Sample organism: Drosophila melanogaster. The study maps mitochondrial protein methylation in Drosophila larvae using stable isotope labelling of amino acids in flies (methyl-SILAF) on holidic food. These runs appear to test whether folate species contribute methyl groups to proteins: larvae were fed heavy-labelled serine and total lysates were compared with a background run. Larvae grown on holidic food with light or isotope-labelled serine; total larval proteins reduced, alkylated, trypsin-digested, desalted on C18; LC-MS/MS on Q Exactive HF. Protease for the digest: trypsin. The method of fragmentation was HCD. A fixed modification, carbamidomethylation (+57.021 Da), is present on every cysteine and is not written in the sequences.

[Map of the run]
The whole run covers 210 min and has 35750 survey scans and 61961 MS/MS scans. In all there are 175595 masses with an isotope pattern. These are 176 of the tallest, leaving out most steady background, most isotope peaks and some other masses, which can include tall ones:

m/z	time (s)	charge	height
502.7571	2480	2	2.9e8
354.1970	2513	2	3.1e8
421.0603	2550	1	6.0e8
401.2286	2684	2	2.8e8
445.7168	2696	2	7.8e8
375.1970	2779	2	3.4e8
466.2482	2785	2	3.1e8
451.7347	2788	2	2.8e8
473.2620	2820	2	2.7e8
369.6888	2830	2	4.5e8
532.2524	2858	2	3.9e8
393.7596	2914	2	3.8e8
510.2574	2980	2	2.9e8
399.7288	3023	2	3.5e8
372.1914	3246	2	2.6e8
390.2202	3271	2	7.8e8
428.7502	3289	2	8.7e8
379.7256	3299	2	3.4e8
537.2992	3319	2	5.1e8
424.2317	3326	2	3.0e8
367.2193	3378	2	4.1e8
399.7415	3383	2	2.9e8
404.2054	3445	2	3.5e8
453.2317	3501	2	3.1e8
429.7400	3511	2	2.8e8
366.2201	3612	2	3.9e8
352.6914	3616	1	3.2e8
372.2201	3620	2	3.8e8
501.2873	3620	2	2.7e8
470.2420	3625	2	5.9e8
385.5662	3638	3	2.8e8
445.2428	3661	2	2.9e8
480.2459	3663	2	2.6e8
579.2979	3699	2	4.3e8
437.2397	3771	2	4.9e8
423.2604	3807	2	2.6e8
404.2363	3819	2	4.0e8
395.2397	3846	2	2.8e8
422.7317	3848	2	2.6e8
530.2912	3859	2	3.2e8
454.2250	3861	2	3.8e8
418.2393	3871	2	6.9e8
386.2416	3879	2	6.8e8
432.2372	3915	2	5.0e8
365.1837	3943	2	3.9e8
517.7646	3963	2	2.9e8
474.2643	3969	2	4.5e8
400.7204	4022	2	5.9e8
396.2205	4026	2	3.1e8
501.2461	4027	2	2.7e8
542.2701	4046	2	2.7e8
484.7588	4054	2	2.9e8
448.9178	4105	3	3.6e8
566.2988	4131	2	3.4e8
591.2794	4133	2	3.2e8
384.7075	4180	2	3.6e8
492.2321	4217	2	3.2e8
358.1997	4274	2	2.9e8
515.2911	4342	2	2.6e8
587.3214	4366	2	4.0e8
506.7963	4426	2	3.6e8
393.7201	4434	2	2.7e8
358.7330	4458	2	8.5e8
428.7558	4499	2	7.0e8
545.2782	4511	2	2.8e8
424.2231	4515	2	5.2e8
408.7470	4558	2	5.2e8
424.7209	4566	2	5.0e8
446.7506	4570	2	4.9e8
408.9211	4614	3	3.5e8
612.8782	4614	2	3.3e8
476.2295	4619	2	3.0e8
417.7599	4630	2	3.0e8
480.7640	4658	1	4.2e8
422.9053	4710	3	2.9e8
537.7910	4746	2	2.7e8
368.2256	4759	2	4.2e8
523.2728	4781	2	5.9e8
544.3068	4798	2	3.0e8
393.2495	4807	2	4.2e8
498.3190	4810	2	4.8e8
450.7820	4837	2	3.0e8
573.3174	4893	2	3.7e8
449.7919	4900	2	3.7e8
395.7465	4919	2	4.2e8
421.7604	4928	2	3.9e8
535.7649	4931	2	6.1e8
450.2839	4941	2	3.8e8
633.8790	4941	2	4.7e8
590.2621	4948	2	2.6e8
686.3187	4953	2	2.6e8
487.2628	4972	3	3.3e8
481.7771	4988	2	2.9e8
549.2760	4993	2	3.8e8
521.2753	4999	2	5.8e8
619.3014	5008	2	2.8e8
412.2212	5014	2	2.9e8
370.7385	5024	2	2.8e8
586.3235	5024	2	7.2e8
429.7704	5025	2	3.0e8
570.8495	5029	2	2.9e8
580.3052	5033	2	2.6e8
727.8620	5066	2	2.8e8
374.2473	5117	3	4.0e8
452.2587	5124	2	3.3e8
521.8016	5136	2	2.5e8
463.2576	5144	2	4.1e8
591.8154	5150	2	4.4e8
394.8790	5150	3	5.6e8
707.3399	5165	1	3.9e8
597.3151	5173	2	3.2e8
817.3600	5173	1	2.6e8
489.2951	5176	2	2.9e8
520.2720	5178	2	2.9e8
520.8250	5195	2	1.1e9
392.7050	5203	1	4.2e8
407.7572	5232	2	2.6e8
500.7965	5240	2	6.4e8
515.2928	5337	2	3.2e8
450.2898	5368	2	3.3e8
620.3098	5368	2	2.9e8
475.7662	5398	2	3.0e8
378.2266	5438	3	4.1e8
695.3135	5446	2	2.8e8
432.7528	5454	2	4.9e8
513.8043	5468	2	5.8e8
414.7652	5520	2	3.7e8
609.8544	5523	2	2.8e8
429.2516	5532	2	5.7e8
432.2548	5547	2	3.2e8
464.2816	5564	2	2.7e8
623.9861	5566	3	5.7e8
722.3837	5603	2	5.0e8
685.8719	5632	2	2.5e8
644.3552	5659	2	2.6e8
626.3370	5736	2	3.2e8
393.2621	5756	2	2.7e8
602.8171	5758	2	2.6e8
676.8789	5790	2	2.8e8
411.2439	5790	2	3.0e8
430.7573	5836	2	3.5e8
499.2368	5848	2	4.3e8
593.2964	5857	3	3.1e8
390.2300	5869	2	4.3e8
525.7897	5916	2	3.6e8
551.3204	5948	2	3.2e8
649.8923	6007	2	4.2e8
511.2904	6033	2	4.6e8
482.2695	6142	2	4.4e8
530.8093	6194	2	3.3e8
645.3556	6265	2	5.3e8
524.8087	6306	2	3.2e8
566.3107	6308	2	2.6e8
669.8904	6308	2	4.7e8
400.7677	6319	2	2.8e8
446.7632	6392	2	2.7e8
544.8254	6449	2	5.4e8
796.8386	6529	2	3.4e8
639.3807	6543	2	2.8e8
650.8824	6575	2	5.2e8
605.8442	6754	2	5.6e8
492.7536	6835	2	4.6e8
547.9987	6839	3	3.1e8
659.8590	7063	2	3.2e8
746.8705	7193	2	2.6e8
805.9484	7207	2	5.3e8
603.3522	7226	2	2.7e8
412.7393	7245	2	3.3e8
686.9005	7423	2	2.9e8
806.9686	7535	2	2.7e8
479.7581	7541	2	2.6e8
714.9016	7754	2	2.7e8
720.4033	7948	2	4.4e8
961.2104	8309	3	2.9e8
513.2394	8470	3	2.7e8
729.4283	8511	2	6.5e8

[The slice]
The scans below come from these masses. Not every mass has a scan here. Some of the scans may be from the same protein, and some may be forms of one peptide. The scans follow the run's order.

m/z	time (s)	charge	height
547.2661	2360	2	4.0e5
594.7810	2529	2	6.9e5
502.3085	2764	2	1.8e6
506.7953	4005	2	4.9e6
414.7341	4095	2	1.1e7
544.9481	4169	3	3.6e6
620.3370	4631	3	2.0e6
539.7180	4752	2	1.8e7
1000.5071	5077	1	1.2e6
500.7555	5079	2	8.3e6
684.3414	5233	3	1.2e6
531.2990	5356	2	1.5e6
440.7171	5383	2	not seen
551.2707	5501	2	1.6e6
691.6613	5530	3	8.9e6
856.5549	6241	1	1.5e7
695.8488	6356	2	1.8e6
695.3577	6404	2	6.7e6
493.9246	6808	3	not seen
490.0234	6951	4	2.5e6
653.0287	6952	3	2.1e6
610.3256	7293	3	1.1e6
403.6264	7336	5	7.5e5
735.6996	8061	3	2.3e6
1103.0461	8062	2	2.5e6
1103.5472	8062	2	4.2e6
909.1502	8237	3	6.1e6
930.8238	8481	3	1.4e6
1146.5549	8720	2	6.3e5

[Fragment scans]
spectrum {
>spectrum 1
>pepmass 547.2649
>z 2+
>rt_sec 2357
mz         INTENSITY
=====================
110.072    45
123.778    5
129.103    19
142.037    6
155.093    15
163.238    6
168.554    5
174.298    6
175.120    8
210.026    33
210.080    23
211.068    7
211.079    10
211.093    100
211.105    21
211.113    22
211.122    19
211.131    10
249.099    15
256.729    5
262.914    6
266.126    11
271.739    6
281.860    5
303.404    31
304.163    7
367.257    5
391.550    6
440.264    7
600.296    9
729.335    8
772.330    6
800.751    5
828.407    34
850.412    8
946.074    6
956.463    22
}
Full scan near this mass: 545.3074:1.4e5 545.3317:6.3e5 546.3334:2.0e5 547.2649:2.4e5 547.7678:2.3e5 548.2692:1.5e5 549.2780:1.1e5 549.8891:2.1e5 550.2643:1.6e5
Marked peaks:
175.120 y1
440.264 y4
600.296 y5
729.335 y6
828.407 y7
956.463 y8
266.126 b2
249.099 b2-NH3
110.072 imm. H
Top hit: HQVECPAPR - 99%
From: Lysine--tRNA ligase (Aats-lys-RC, G7H7Z0)

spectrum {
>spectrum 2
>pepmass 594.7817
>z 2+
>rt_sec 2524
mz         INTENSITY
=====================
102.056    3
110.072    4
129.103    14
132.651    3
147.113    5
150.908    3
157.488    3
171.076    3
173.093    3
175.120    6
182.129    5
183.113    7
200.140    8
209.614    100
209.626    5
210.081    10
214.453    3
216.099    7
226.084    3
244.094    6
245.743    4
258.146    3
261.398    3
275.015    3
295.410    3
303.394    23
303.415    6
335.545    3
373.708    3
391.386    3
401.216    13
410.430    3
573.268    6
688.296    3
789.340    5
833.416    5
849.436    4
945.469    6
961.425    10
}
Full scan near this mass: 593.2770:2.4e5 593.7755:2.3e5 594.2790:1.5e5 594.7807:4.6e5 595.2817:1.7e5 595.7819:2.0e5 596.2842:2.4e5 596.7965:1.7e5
Marked peaks:
175.120 y1
401.216 y3
573.268 y5
688.296 y6
789.340 y7
961.425 y9
200.140 a2
102.056 imm. E
Top hit: QVATTDGDPER - 95%
From: Retinol-binding protein pinta (pinta, Q9VD09)

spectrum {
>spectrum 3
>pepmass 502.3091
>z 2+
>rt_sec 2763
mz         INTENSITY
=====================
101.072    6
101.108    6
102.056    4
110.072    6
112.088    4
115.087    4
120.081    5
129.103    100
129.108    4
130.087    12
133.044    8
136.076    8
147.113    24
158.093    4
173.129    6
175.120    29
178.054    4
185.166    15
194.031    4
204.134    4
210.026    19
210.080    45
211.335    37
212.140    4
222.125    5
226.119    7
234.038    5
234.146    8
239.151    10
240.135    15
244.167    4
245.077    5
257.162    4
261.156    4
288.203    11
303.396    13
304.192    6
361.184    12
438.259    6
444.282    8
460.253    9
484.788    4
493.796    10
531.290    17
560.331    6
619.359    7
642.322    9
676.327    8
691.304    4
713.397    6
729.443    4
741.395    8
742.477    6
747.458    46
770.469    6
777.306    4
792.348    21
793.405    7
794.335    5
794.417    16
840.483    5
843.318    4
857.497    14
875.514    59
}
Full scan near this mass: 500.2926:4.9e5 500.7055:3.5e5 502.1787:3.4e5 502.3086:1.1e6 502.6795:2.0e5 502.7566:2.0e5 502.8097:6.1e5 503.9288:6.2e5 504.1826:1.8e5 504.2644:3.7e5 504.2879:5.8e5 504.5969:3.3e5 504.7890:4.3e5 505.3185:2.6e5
Marked peaks:
147.113 y1
234.146 y2
444.282 y4
747.458 y6
875.514 y7
438.259 y7^2
257.162 b2
560.331 b4
770.469 b6
857.497 b7
129.103 y1-H2O
130.087 y1-NH3
729.443 y6-H2O
239.151 b2-H2O
240.135 b2-NH3
840.483 b7-NH3
101.108 a1
742.477 a6
493.796 parent-NH3^2
101.072 imm. Q
112.088 imm. R-NH3
120.081 imm. F
Top hit: KQFRPLSK - 99%
From: AT21416p (Past1, Q8T8W3)

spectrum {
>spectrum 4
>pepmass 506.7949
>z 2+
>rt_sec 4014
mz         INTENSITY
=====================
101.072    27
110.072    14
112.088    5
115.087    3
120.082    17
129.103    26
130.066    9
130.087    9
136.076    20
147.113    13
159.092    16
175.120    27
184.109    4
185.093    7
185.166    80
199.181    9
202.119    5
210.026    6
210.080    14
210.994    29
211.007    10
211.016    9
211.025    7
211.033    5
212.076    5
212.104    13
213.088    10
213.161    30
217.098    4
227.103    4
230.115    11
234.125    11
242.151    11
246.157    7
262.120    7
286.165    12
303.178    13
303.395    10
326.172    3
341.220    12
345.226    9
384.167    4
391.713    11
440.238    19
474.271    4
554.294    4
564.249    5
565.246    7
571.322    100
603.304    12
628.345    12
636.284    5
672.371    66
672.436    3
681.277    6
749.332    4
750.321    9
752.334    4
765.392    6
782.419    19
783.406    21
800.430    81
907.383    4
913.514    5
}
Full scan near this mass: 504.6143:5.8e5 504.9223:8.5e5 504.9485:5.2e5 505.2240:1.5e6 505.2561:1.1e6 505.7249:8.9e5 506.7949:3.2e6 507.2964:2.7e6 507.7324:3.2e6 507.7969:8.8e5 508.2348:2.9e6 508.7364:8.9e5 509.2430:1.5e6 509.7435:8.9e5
Marked peaks:
175.120 y1
246.157 y2
345.226 y3
474.271 y4
571.322 y5
286.165 y5^2
672.371 y6
800.430 y7
913.514 y8
213.161 b2
341.220 b3
554.294 y5-NH3
782.419 y7-H2O
783.406 y7-NH3
391.713 y7-H2O^2
185.166 a2
202.119 QT-CO internal
212.104 QT-H2O internal
227.103 PE internal
230.115 QT internal
242.151 LQ internal
326.172 PEV internal
101.072 imm. Q
112.088 imm. R-NH3
Top hit: VLQTPEVAR - 99%
From: AT21416p (Past1, Q8T8W3)

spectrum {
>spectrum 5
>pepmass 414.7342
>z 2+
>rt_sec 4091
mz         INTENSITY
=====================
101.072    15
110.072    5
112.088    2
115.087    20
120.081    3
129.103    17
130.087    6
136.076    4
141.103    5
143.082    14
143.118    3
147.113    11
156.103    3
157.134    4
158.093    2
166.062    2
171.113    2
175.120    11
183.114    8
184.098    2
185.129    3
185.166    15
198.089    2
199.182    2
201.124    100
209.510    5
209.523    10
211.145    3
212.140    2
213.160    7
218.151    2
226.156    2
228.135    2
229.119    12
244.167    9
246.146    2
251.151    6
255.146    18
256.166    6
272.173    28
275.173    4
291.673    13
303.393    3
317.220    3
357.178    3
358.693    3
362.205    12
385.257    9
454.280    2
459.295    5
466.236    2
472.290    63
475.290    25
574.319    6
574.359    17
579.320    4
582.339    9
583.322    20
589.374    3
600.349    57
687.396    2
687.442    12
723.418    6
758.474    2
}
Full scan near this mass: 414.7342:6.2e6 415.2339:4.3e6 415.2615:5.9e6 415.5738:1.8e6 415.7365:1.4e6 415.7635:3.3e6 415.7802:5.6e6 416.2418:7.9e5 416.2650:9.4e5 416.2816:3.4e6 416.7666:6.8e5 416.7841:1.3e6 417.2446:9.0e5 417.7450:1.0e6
Marked peaks:
175.120 y1
272.173 y2
385.257 y3
472.290 y4
600.349 y5
229.119 b2
357.178 b3
158.093 y1-NH3
255.146 y2-NH3
454.280 y4-H2O
228.135 y4-NH3^2
582.339 y5-H2O
583.322 y5-NH3
291.673 y5-H2O^2
201.124 a2
211.145 LP internal
101.072 imm. Q
112.088 imm. R-NH3
Top hit: DLQSLPR - 99%
From: AT21416p (Past1, Q8T8W3)
Another precursor seems to contribute: AALDAAGLK, charge 2, m/z 415.24; its peaks: b2 143.082, y1 147.113, b3 256.166, y3 317.220, y5 459.295, y6 574.319

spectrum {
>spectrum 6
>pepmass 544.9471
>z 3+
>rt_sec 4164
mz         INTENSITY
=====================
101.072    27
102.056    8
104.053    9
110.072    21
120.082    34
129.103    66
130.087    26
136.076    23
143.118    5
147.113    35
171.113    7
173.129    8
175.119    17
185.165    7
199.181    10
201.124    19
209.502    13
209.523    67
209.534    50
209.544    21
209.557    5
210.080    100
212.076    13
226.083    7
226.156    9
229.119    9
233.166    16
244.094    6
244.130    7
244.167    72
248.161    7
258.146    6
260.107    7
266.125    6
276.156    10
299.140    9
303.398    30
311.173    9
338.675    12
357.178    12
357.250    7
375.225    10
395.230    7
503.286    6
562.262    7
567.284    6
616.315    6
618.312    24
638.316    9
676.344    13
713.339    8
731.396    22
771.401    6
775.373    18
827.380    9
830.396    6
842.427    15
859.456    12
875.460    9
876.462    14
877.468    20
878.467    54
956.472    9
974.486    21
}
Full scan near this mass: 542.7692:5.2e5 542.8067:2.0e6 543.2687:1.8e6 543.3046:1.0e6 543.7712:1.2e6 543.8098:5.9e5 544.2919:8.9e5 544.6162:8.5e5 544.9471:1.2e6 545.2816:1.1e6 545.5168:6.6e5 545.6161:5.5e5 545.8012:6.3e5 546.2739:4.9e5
Marked peaks:
147.113 y1
248.161 y2
395.230 y3
638.316 y5
775.373 y6
616.315 b5
129.103 y1-H2O
130.087 y1-NH3
101.072 imm. Q
102.056 imm. E
104.053 imm. M
110.072 imm. H
120.082 imm. F
Top hit: KMQEVLQHQDFTK via the M+1 peak - 85%; none of these - 15%
From: AT21416p (Past1, Q8T8W3)

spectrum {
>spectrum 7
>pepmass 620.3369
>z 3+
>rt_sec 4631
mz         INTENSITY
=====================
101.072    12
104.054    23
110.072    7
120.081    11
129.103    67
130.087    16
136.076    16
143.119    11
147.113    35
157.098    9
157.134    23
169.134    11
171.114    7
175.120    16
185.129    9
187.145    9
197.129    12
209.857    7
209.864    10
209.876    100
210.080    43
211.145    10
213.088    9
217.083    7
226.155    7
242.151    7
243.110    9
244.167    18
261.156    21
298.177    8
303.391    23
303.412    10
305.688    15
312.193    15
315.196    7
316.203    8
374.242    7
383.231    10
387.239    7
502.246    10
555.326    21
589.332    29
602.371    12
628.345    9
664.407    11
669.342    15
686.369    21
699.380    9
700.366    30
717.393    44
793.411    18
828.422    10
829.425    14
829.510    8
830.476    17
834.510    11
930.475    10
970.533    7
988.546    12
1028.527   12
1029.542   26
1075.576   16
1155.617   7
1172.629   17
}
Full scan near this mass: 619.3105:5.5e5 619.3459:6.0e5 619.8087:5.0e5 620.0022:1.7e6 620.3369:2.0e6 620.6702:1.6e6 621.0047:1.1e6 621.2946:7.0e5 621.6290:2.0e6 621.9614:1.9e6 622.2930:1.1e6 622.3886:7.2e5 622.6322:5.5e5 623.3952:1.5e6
Marked peaks:
147.113 y1
261.156 y2
374.242 y3
589.332 y5
717.393 y6
830.476 y7
988.546 y9
1075.576 y10
1172.629 y11
185.129 b2
555.326 b5
686.369 b6
1028.527 b10
129.103 y1-H2O
130.087 y1-NH3
699.380 y6-H2O
700.366 y6-NH3
970.533 y9-H2O
669.342 b6-NH3
157.134 a2
502.246 KQNM internal
101.072 imm. Q
104.054 imm. M
Top hit: ALKQNMPSGTIQNTLNK via the M+1 peak - 99%
From: FI16717p1 (CG4957-RA, H0RNF4)

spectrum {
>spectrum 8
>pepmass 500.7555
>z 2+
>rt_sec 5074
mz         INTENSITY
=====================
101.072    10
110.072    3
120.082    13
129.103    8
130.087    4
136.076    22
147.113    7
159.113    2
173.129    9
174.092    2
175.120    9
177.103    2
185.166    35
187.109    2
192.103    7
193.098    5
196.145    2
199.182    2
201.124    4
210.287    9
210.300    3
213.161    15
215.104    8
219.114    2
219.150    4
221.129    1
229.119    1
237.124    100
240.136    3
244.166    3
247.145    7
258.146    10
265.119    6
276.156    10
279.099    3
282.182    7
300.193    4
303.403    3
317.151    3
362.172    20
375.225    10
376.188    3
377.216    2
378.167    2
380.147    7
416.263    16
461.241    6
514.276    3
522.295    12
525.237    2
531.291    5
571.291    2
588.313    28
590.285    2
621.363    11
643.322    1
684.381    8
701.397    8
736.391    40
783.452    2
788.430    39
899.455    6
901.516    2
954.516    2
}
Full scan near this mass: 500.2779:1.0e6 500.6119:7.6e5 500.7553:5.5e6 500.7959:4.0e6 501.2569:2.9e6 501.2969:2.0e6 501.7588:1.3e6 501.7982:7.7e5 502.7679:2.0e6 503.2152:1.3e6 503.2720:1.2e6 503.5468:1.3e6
Marked peaks:
147.113 y1
276.156 y2
375.225 y3
522.295 y4
621.363 y5
736.391 y6
899.455 y7
265.119 b2
380.147 b3
129.103 y1-H2O
130.087 y1-NH3
258.146 y2-H2O
237.124 a2
187.109 DV-CO internal
201.124 VE-CO internal
215.104 DV internal
219.150 VF-CO internal
229.119 VE internal
247.145 VF internal
279.099 YD internal
362.172 DVF internal
376.188 FVE internal
378.167 YDV internal
461.241 DVFV internal
525.237 YDVF internal
120.082 imm. F
136.076 imm. Y
Top hit: TYDVFVEK - 99%
From: FI16717p1 (CG4957-RA, H0RNF4)

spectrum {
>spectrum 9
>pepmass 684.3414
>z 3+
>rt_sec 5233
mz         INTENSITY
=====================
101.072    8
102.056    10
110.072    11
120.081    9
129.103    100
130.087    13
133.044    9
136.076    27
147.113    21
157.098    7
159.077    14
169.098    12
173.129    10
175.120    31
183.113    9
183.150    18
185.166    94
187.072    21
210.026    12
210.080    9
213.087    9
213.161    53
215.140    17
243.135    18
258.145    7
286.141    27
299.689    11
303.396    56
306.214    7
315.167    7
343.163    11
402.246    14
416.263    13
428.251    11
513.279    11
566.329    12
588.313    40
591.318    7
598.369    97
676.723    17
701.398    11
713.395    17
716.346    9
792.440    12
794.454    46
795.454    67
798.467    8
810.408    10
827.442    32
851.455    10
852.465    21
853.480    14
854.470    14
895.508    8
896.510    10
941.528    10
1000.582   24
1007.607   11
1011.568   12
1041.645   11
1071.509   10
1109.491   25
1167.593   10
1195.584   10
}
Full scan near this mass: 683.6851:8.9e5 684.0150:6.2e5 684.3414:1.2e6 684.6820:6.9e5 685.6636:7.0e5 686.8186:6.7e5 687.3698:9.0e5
Marked peaks:
175.120 y1
402.246 y3
598.369 y5
299.689 y5^2
713.395 y6
827.442 y7
258.145 b2
716.346 b6
1109.491 b9
810.408 y7-NH3
343.163 LND internal
101.072 imm. Q
102.056 imm. E
133.044 imm. C(cam)
136.076 imm. Y
Top hit: KEICNAYTELNDPVVQR via the M+2 peak - 85%; none of these - 15%
From: Lysine--tRNA ligase (Aats-lys-RC, G7H7Z0)

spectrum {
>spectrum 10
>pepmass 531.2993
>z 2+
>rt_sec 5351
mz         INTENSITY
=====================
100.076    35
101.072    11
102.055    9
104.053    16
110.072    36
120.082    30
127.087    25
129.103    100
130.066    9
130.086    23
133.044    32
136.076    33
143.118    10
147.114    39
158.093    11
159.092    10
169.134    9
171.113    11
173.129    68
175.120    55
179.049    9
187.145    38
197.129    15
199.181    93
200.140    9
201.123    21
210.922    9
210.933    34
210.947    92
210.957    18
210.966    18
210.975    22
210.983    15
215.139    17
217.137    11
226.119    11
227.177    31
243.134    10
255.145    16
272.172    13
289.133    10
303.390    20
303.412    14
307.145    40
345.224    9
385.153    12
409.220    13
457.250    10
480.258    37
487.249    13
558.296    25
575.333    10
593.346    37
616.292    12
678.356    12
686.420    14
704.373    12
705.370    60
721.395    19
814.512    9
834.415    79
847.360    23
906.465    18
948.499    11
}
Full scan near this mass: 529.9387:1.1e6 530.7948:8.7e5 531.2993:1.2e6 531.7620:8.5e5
Marked peaks:
175.120 y1
272.172 y2
457.250 y4
558.296 y5
705.370 y6
834.415 y7
227.177 b2
158.093 y1-NH3
255.145 y2-NH3
199.181 a2
102.055 imm. E
120.082 imm. F
Top hit: LLEFTNAPR via the M+1 peak - 99%
From: Retinol-binding protein pinta (pinta, Q9VD09)

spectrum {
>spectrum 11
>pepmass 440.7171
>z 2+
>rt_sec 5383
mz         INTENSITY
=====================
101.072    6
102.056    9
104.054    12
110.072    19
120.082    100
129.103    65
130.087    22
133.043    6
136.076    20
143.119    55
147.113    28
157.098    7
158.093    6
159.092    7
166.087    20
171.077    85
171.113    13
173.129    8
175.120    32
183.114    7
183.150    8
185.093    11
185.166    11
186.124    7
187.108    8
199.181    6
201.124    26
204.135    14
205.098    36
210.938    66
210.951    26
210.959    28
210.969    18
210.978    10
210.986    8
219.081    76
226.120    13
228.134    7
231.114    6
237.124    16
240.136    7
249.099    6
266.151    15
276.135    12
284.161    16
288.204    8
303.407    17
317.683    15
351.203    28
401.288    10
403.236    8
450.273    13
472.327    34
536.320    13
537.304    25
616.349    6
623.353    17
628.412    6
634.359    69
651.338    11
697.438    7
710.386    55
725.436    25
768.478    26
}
Marked peaks:
147.113 y1
204.135 y2
351.203 y3
450.273 y4
537.304 y5
634.359 y6
317.683 y6^2
129.103 y1-H2O
130.087 y1-NH3
186.124 y2-H2O
187.108 y2-NH3
616.349 y6-H2O
219.081 a2
266.151 PSV-H2O internal
284.161 PSV internal
104.054 imm. M
120.082 imm. F
Top hit: DMPSVFGK - 99%
From: AT21416p (Past1, Q8T8W3)

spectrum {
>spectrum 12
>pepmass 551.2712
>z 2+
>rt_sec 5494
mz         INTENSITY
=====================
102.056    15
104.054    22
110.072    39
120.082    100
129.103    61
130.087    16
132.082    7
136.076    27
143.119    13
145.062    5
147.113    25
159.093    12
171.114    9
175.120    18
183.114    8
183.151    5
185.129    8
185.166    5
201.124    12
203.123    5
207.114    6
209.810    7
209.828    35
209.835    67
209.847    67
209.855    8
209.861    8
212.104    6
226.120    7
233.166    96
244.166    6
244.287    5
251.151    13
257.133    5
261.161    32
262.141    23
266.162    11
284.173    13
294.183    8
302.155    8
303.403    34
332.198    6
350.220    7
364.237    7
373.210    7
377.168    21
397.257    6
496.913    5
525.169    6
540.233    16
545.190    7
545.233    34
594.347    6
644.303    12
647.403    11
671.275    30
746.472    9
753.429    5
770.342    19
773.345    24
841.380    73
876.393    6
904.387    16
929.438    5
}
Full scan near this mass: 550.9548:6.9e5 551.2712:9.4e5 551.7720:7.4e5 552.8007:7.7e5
Marked peaks:
147.113 y1
262.141 y2
377.168 y3
540.233 y4
671.275 y5
770.342 y6
841.380 y7
261.161 b2
332.198 b3
129.103 y1-H2O
130.087 y1-NH3
233.166 a2
143.119 AV-CO internal
171.114 AV internal
185.129 IA internal
302.155 AVM internal
525.169 MYDD internal
104.054 imm. M
120.082 imm. F
136.076 imm. Y
Top hit: FIAVMYDDK - 99%
From: AT21416p (Past1, Q8T8W3)
Another precursor seems to contribute: DRGTDVEMVLHLHK, charge 3, m/z 550.62; its peaks: y2 284.173, y3 397.257, b5 545.233, b6 644.303, y5 647.403, y6 746.472, b7 773.345, b8 904.387

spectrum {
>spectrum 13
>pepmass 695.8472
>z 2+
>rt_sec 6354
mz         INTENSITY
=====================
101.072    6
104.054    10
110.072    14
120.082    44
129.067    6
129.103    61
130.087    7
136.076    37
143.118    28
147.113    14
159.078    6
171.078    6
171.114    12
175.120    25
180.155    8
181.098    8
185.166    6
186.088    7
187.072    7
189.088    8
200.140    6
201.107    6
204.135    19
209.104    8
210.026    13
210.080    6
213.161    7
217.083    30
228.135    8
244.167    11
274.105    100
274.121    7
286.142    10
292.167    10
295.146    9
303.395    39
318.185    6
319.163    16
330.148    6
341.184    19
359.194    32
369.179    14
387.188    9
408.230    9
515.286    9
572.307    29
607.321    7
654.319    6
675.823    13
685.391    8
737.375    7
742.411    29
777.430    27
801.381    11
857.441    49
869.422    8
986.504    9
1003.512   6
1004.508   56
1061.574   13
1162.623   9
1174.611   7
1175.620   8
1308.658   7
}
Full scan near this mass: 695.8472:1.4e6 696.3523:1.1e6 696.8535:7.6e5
Marked peaks:
147.113 y1
204.135 y2
319.163 y3
515.286 y5
572.307 y6
685.391 y7
742.411 y8
857.441 y9
1004.508 y10
1174.611 y12
217.083 b2
274.105 b3
387.188 b4
129.103 y1-H2O
130.087 y1-NH3
986.504 y10-H2O
369.179 b4-H2O
801.381 b8-H2O
189.088 a2
359.194 a4
143.118 GI-CO internal
171.114 GI internal
228.135 GLG internal
286.142 DGI internal
318.185 GIF internal
120.082 imm. F
1175.620 y12 iso1
Top hit: TDGIFN[Deamidated]GLGPVDGK - 99%
From: AT21416p (Past1, Q8T8W3)

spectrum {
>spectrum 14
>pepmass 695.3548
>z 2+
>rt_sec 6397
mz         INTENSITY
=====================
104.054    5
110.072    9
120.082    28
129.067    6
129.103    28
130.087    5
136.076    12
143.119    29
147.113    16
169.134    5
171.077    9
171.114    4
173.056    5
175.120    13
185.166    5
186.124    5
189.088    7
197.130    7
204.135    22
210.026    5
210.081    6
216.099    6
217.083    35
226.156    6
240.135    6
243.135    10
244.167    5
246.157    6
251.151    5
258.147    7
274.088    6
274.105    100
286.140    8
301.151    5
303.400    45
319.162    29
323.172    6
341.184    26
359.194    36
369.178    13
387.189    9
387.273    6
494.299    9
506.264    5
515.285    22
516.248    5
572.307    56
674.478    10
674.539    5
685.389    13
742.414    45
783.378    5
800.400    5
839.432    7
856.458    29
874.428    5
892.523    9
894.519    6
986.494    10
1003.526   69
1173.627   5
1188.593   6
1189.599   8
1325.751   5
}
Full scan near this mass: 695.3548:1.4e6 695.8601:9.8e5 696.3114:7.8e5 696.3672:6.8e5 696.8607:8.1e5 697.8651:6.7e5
Compared with scan 13, this peptide measures about 0.98 Da lighter. Recurring here: that scan's b4, y1, y2, y3, y5, y6, y7 and y8. Moved by the same mass: that scan's y9 to 856.458, y10 to 1003.526, y12 to 1173.627.
Marked peaks:
147.113 y1
204.135 y2
319.162 y3
515.285 y5
572.307 y6
685.389 y7
742.414 y8
856.458 y9
1003.526 y10
1173.627 y12
217.083 b2
274.105 b3
387.189 b4
129.103 y1-H2O
130.087 y1-NH3
186.124 y2-H2O
301.151 y3-H2O
839.432 y9-NH3
986.494 y10-NH3
369.178 b4-H2O
516.248 b5-H2O
800.400 b8-H2O
189.088 a2
359.194 a4
143.119 GI-CO internal
169.134 PV-CO internal
171.114 GI internal
173.056 DG internal
197.130 PV internal
286.140 DGI internal
120.082 imm. F
Top hit: TDGIFNGLGPVDGK - 99%
From: AT21416p (Past1, Q8T8W3)

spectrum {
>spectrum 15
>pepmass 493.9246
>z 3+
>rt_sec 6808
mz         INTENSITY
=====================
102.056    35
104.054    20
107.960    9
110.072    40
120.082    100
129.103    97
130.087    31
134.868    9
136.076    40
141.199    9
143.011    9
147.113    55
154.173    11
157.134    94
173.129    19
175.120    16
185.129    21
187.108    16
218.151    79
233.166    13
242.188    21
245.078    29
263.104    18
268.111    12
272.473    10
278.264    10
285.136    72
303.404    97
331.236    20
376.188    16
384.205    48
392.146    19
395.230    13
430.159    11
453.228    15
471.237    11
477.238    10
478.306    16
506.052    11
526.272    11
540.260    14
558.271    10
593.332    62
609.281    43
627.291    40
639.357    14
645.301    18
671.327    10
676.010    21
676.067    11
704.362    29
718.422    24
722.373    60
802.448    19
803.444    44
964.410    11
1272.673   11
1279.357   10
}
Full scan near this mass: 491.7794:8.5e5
Marked peaks:
147.113 y1
218.151 y2
331.236 y3
478.306 y4
593.332 y5
722.373 y6
285.136 b2
384.205 b3
471.237 b4
558.271 b5
645.301 b6
129.103 y1-H2O
130.087 y1-NH3
704.362 y6-H2O
453.228 b4-H2O
540.260 b5-H2O
627.291 b6-H2O
157.134 IA-CO internal
185.129 IA internal
187.108 VS internal
245.078 ED internal
263.104 DF internal
376.188 DFI internal
392.146 EDF internal
102.056 imm. E
110.072 imm. H
120.082 imm. F
Top hit: FHVSSSLEDFIAK - 99%
From: Lysine--tRNA ligase (Aats-lys-RC, G7H7Z0)

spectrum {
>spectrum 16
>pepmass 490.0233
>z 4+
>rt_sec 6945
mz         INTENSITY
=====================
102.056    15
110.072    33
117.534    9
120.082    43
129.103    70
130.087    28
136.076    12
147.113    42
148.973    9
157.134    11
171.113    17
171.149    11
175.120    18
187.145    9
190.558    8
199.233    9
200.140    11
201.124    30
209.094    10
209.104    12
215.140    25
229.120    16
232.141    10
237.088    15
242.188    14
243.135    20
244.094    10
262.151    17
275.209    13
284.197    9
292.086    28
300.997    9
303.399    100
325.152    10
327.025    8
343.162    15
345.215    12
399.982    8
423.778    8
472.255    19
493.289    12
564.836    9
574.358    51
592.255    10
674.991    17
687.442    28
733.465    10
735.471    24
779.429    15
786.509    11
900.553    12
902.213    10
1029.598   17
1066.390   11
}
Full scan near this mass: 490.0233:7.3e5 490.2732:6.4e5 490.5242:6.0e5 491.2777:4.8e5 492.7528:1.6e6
Marked peaks:
147.113 y1
275.209 y2
574.358 y5
687.442 y6
786.509 y7
900.553 y8
1029.598 y9
564.836 y10^2
129.103 y1-H2O
130.087 y1-NH3
102.056 a1
325.152 VEN-H2O internal
343.162 VEN internal
472.255 KNTQ internal
Top hit: EKNTQEVVENVIGELKK - 99%
From: AT21416p (Past1, Q8T8W3)

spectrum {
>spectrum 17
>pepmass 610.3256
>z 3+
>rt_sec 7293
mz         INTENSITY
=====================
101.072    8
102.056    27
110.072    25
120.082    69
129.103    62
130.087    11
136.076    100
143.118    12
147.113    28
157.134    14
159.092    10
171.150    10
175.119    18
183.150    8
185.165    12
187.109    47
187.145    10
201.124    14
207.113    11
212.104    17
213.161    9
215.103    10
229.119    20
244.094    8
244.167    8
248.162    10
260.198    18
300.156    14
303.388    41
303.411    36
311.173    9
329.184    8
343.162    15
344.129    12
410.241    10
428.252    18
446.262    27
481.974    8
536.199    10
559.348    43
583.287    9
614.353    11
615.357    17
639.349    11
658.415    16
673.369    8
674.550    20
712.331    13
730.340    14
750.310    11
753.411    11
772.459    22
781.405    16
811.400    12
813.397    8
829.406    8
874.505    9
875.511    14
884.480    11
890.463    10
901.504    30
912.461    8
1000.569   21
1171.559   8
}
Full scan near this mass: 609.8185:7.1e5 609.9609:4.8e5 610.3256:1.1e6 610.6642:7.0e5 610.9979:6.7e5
Relative to scan 16, the neutral mass is about 128.11 Da lighter. Shared peaks include scan 16's y1. Shifted by that mass: that scan's y7 to 658.415 (y6 here), y8 to 772.459 (y7 here), y9 to 901.504 (y8 here).
Marked peaks:
147.113 y1
260.198 y2
446.262 y4
559.348 y5
658.415 y6
772.459 y7
901.504 y8
1000.569 y9
730.340 b6
829.406 b7
1171.559 b10
129.103 y1-H2O
130.087 y1-NH3
428.252 y4-H2O
884.480 y8-NH3
583.287 b5-H2O
712.331 b6-H2O
811.400 b7-H2O
102.056 a1
300.156 IGE internal
343.162 VEN internal
101.072 imm. Q
Top hit: EKNTQEVVENVIGELK - 90%
From: AT21416p (Past1, Q8T8W3)

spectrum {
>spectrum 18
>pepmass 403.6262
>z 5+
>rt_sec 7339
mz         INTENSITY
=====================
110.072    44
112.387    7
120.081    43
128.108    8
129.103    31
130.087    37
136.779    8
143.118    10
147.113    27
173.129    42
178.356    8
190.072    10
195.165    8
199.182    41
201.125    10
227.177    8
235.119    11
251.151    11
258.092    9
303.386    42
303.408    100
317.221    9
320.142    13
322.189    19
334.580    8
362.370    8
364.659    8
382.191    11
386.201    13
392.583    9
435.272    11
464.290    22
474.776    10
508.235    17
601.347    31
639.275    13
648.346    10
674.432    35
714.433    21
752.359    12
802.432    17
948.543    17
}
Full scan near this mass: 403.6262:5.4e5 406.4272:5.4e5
Marked peaks:
147.113 y1
317.221 y3
464.290 y4
601.347 y5
714.433 y6
948.543 y8
474.776 y8^2
227.177 b2
129.103 y1-H2O
130.087 y1-NH3
199.182 a2
382.191 LHM internal
508.235 PCLH internal
639.275 PCLHM internal
752.359 PCLHML internal
110.072 imm. H
120.081 imm. F
Top hit: LLSPCLHMLPHLHFGLK via the M+1 peak - 90%
From: Lysine--tRNA ligase (Aats-lys-RC, G7H7Z0)

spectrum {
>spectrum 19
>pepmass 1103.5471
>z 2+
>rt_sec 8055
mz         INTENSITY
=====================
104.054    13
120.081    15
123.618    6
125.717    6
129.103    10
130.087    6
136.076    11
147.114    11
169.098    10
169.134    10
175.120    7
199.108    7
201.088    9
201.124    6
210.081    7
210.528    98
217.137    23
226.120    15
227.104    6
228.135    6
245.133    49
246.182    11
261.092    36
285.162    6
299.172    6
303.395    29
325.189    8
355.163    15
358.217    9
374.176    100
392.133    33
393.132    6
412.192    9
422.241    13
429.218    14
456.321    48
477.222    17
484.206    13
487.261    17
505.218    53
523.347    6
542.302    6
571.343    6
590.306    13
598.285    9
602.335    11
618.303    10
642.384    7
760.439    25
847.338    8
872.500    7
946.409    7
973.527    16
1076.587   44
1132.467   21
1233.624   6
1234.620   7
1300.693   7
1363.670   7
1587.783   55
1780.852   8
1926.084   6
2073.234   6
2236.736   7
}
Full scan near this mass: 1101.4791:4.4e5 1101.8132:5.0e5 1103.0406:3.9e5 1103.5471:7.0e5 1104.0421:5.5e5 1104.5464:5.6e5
Marked peaks:
147.114 y1
246.182 y2
456.321 y4
571.343 y5
642.384 y6
872.500 y8
1233.624 y11
1587.783 y14
245.133 b2
374.176 b3
505.218 b4
618.303 b5
129.103 y1-H2O
130.087 y1-NH3
217.137 a2
477.222 a4
590.306 a5
355.163 PQE internal
392.133 MEM internal
484.206 PQEE internal
104.054 imm. M
1234.620 y11 iso1
Top hit: LMEMIPQEEMTMVADPIVK via the M+1 peak - 99%
From: AT21416p (Past1, Q8T8W3)

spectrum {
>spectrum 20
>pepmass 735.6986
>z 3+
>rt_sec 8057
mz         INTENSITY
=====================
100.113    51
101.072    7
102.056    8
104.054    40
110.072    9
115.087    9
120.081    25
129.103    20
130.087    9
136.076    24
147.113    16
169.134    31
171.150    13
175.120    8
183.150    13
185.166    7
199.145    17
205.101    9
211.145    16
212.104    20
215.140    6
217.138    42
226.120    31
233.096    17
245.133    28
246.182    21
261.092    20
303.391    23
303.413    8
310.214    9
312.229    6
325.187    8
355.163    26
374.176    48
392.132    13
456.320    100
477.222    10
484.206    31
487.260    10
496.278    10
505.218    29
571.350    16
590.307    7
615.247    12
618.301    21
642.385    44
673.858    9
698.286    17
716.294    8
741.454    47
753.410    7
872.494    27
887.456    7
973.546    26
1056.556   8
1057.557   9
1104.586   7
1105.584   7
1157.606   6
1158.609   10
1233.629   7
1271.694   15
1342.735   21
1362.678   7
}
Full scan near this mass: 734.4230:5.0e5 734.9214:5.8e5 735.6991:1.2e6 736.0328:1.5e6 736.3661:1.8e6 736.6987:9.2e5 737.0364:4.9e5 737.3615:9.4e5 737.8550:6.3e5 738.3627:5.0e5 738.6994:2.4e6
Marked peaks:
147.113 y1
246.182 y2
456.320 y4
571.350 y5
642.385 y6
741.454 y7
872.494 y8
973.546 y9
1104.586 y10
1233.629 y11
1362.678 y12
245.133 b2
374.176 b3
505.218 b4
618.301 b5
129.103 y1-H2O
130.087 y1-NH3
217.138 a2
477.222 a4
590.307 a5
183.150 IP-CO internal
205.101 MT-CO internal
211.145 IP internal
226.120 PQ internal
233.096 MT internal
261.092 ME internal
310.214 PIV internal
355.163 PQE internal
392.132 MEM internal
484.206 PQEE internal
615.247 PQEEM internal
716.294 PQEEMT internal
101.072 imm. Q
102.056 imm. E
104.054 imm. M
1105.584 y10 iso1
Top hit: LMEMIPQEEMTMVADPIVK - 99%
From: AT21416p (Past1, Q8T8W3)

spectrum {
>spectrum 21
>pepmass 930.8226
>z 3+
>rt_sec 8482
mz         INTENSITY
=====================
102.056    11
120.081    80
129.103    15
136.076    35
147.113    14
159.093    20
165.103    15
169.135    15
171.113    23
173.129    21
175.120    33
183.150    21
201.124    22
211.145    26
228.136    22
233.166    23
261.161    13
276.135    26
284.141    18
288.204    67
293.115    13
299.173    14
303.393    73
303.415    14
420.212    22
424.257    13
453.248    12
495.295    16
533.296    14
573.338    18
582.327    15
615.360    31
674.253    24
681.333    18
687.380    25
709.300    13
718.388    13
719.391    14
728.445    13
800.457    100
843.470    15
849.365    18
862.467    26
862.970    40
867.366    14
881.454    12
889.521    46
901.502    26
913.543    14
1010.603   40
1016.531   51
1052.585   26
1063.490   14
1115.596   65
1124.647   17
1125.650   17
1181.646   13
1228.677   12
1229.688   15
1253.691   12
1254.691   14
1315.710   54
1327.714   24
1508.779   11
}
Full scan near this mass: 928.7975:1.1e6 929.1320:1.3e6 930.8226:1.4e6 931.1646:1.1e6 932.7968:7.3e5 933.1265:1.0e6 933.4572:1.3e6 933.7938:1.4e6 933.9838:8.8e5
Marked peaks:
147.113 y1
420.212 y4
533.296 y5
800.457 y8
901.502 y9
1016.531 y10
1115.596 y11
1228.677 y12
1315.710 y13
276.135 b2
709.300 b6
867.366 b8
1063.490 b10
129.103 y1-H2O
849.365 b8-H2O
299.173 LNA internal
424.257 PVLN internal
495.295 PVLNA internal
102.056 imm. E
120.081 imm. F
1229.688 y12 iso1
Top hit: FQCSSVASPVLNAISIVDTPGILSGEK via the M+1 peak - 98%
From: AT21416p (Past1, Q8T8W3)

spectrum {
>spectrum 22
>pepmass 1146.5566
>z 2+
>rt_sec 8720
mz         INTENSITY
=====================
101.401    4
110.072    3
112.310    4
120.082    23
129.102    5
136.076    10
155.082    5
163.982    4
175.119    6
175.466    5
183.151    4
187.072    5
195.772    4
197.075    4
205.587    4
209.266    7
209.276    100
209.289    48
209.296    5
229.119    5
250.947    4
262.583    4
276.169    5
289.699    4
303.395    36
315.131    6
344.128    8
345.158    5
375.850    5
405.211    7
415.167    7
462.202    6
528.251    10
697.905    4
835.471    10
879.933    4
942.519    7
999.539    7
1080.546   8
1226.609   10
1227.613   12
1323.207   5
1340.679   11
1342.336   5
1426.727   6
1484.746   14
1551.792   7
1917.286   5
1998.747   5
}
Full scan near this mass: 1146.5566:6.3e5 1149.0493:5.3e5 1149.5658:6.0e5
Marked peaks:
175.119 y1
276.169 y2
405.211 y3
835.471 y7
1226.609 y10
1426.727 y12
315.131 b4
462.202 b5
120.082 imm. F
1227.613 y10 iso1
Top hit: AGGEFMDVGSLFEDFGLIETR via the M+2 peak - 90%
From: FI16717p1 (CG4957-RA, H0RNF4)

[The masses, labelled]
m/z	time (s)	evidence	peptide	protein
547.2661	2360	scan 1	HQVECPAPR	Aats-lys-RC
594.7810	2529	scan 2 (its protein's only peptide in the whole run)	QVATTDGDPER	pinta (rests on one peptide)
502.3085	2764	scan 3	KQFRPLSK	Past1
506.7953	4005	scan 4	VLQTPEVAR	Past1
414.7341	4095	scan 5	DLQSLPR	Past1
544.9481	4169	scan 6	KMQEVLQHQDFTK via the M+1 peak	Past1
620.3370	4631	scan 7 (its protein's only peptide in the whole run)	ALKQNMPSGTIQNTLNK via the M+1 peak	FI16717p1 (H0RNF4) (rests on one peptide)
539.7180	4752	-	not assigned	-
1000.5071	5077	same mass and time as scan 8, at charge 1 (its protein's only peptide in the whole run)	TYDVFVEK	FI16717p1 (H0RNF4) (rests on one peptide)
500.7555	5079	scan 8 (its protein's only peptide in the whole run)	TYDVFVEK	FI16717p1 (H0RNF4) (rests on one peptide)
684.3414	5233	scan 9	KEICNAYTELNDPVVQR via the M+2 peak	Aats-lys-RC
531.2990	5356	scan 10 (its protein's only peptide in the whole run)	LLEFTNAPR via the M+1 peak	pinta (rests on one peptide)
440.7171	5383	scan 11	DMPSVFGK	Past1
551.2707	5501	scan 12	FIAVMYDDK	Past1
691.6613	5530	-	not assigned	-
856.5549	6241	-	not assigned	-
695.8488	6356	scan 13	TDGIFN[Deamidated]GLGPVDGK	Past1
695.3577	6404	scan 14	TDGIFNGLGPVDGK	Past1
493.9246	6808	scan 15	FHVSSSLEDFIAK	Aats-lys-RC
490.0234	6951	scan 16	EKNTQEVVENVIGELKK	Past1
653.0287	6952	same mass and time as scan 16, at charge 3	EKNTQEVVENVIGELKK	Past1
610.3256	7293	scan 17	EKNTQEVVENVIGELK	Past1
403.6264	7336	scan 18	LLSPCLHMLPHLHFGLK via the M+1 peak	Aats-lys-RC
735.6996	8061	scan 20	LMEMIPQEEMTMVADPIVK	Past1
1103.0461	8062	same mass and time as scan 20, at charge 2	LMEMIPQEEMTMVADPIVK	Past1
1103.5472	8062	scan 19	LMEMIPQEEMTMVADPIVK via the M+1 peak	Past1
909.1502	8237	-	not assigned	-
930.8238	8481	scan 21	FQCSSVASPVLNAISIVDTPGILSGEK via the M+1 peak	Past1
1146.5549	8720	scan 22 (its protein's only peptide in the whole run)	AGGEFMDVGSLFEDFGLIETR via the M+2 peak	FI16717p1 (H0RNF4) (rests on one peptide)

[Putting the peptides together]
- Scans 1, 9, 15 and 18: 4 peptides of Lysine--tRNA ligase (Aats-lys-RC, G7H7Z0). These scans cover residues 114-126, 221-237, 446-454 and 509-525 of its 607 residues.
- Scans 2 and 10: 2 peptides of Retinol-binding protein pinta (pinta, Q9VD09). These scans cover residues 11-21 and 190-198 of its 273 residues.
- Scans 3, 4, 5, 6, 11, 12, 13, 14, 16, 17, 19, 20 and 21: 11 peptides of AT21416p (Past1, Q8T8W3). These scans cover residues 14-30, 100-108, 123-130, 139-165, 246-254, 284-290, 320-327, 361-373, 396-414 and 455-468 of its 540 residues.
- Scans 7, 8 and 22: 3 peptides of FI16717p1 (CG4957-RA, H0RNF4). These scans cover residues 79-95, 141-161 and 244-251 of its 268 residues.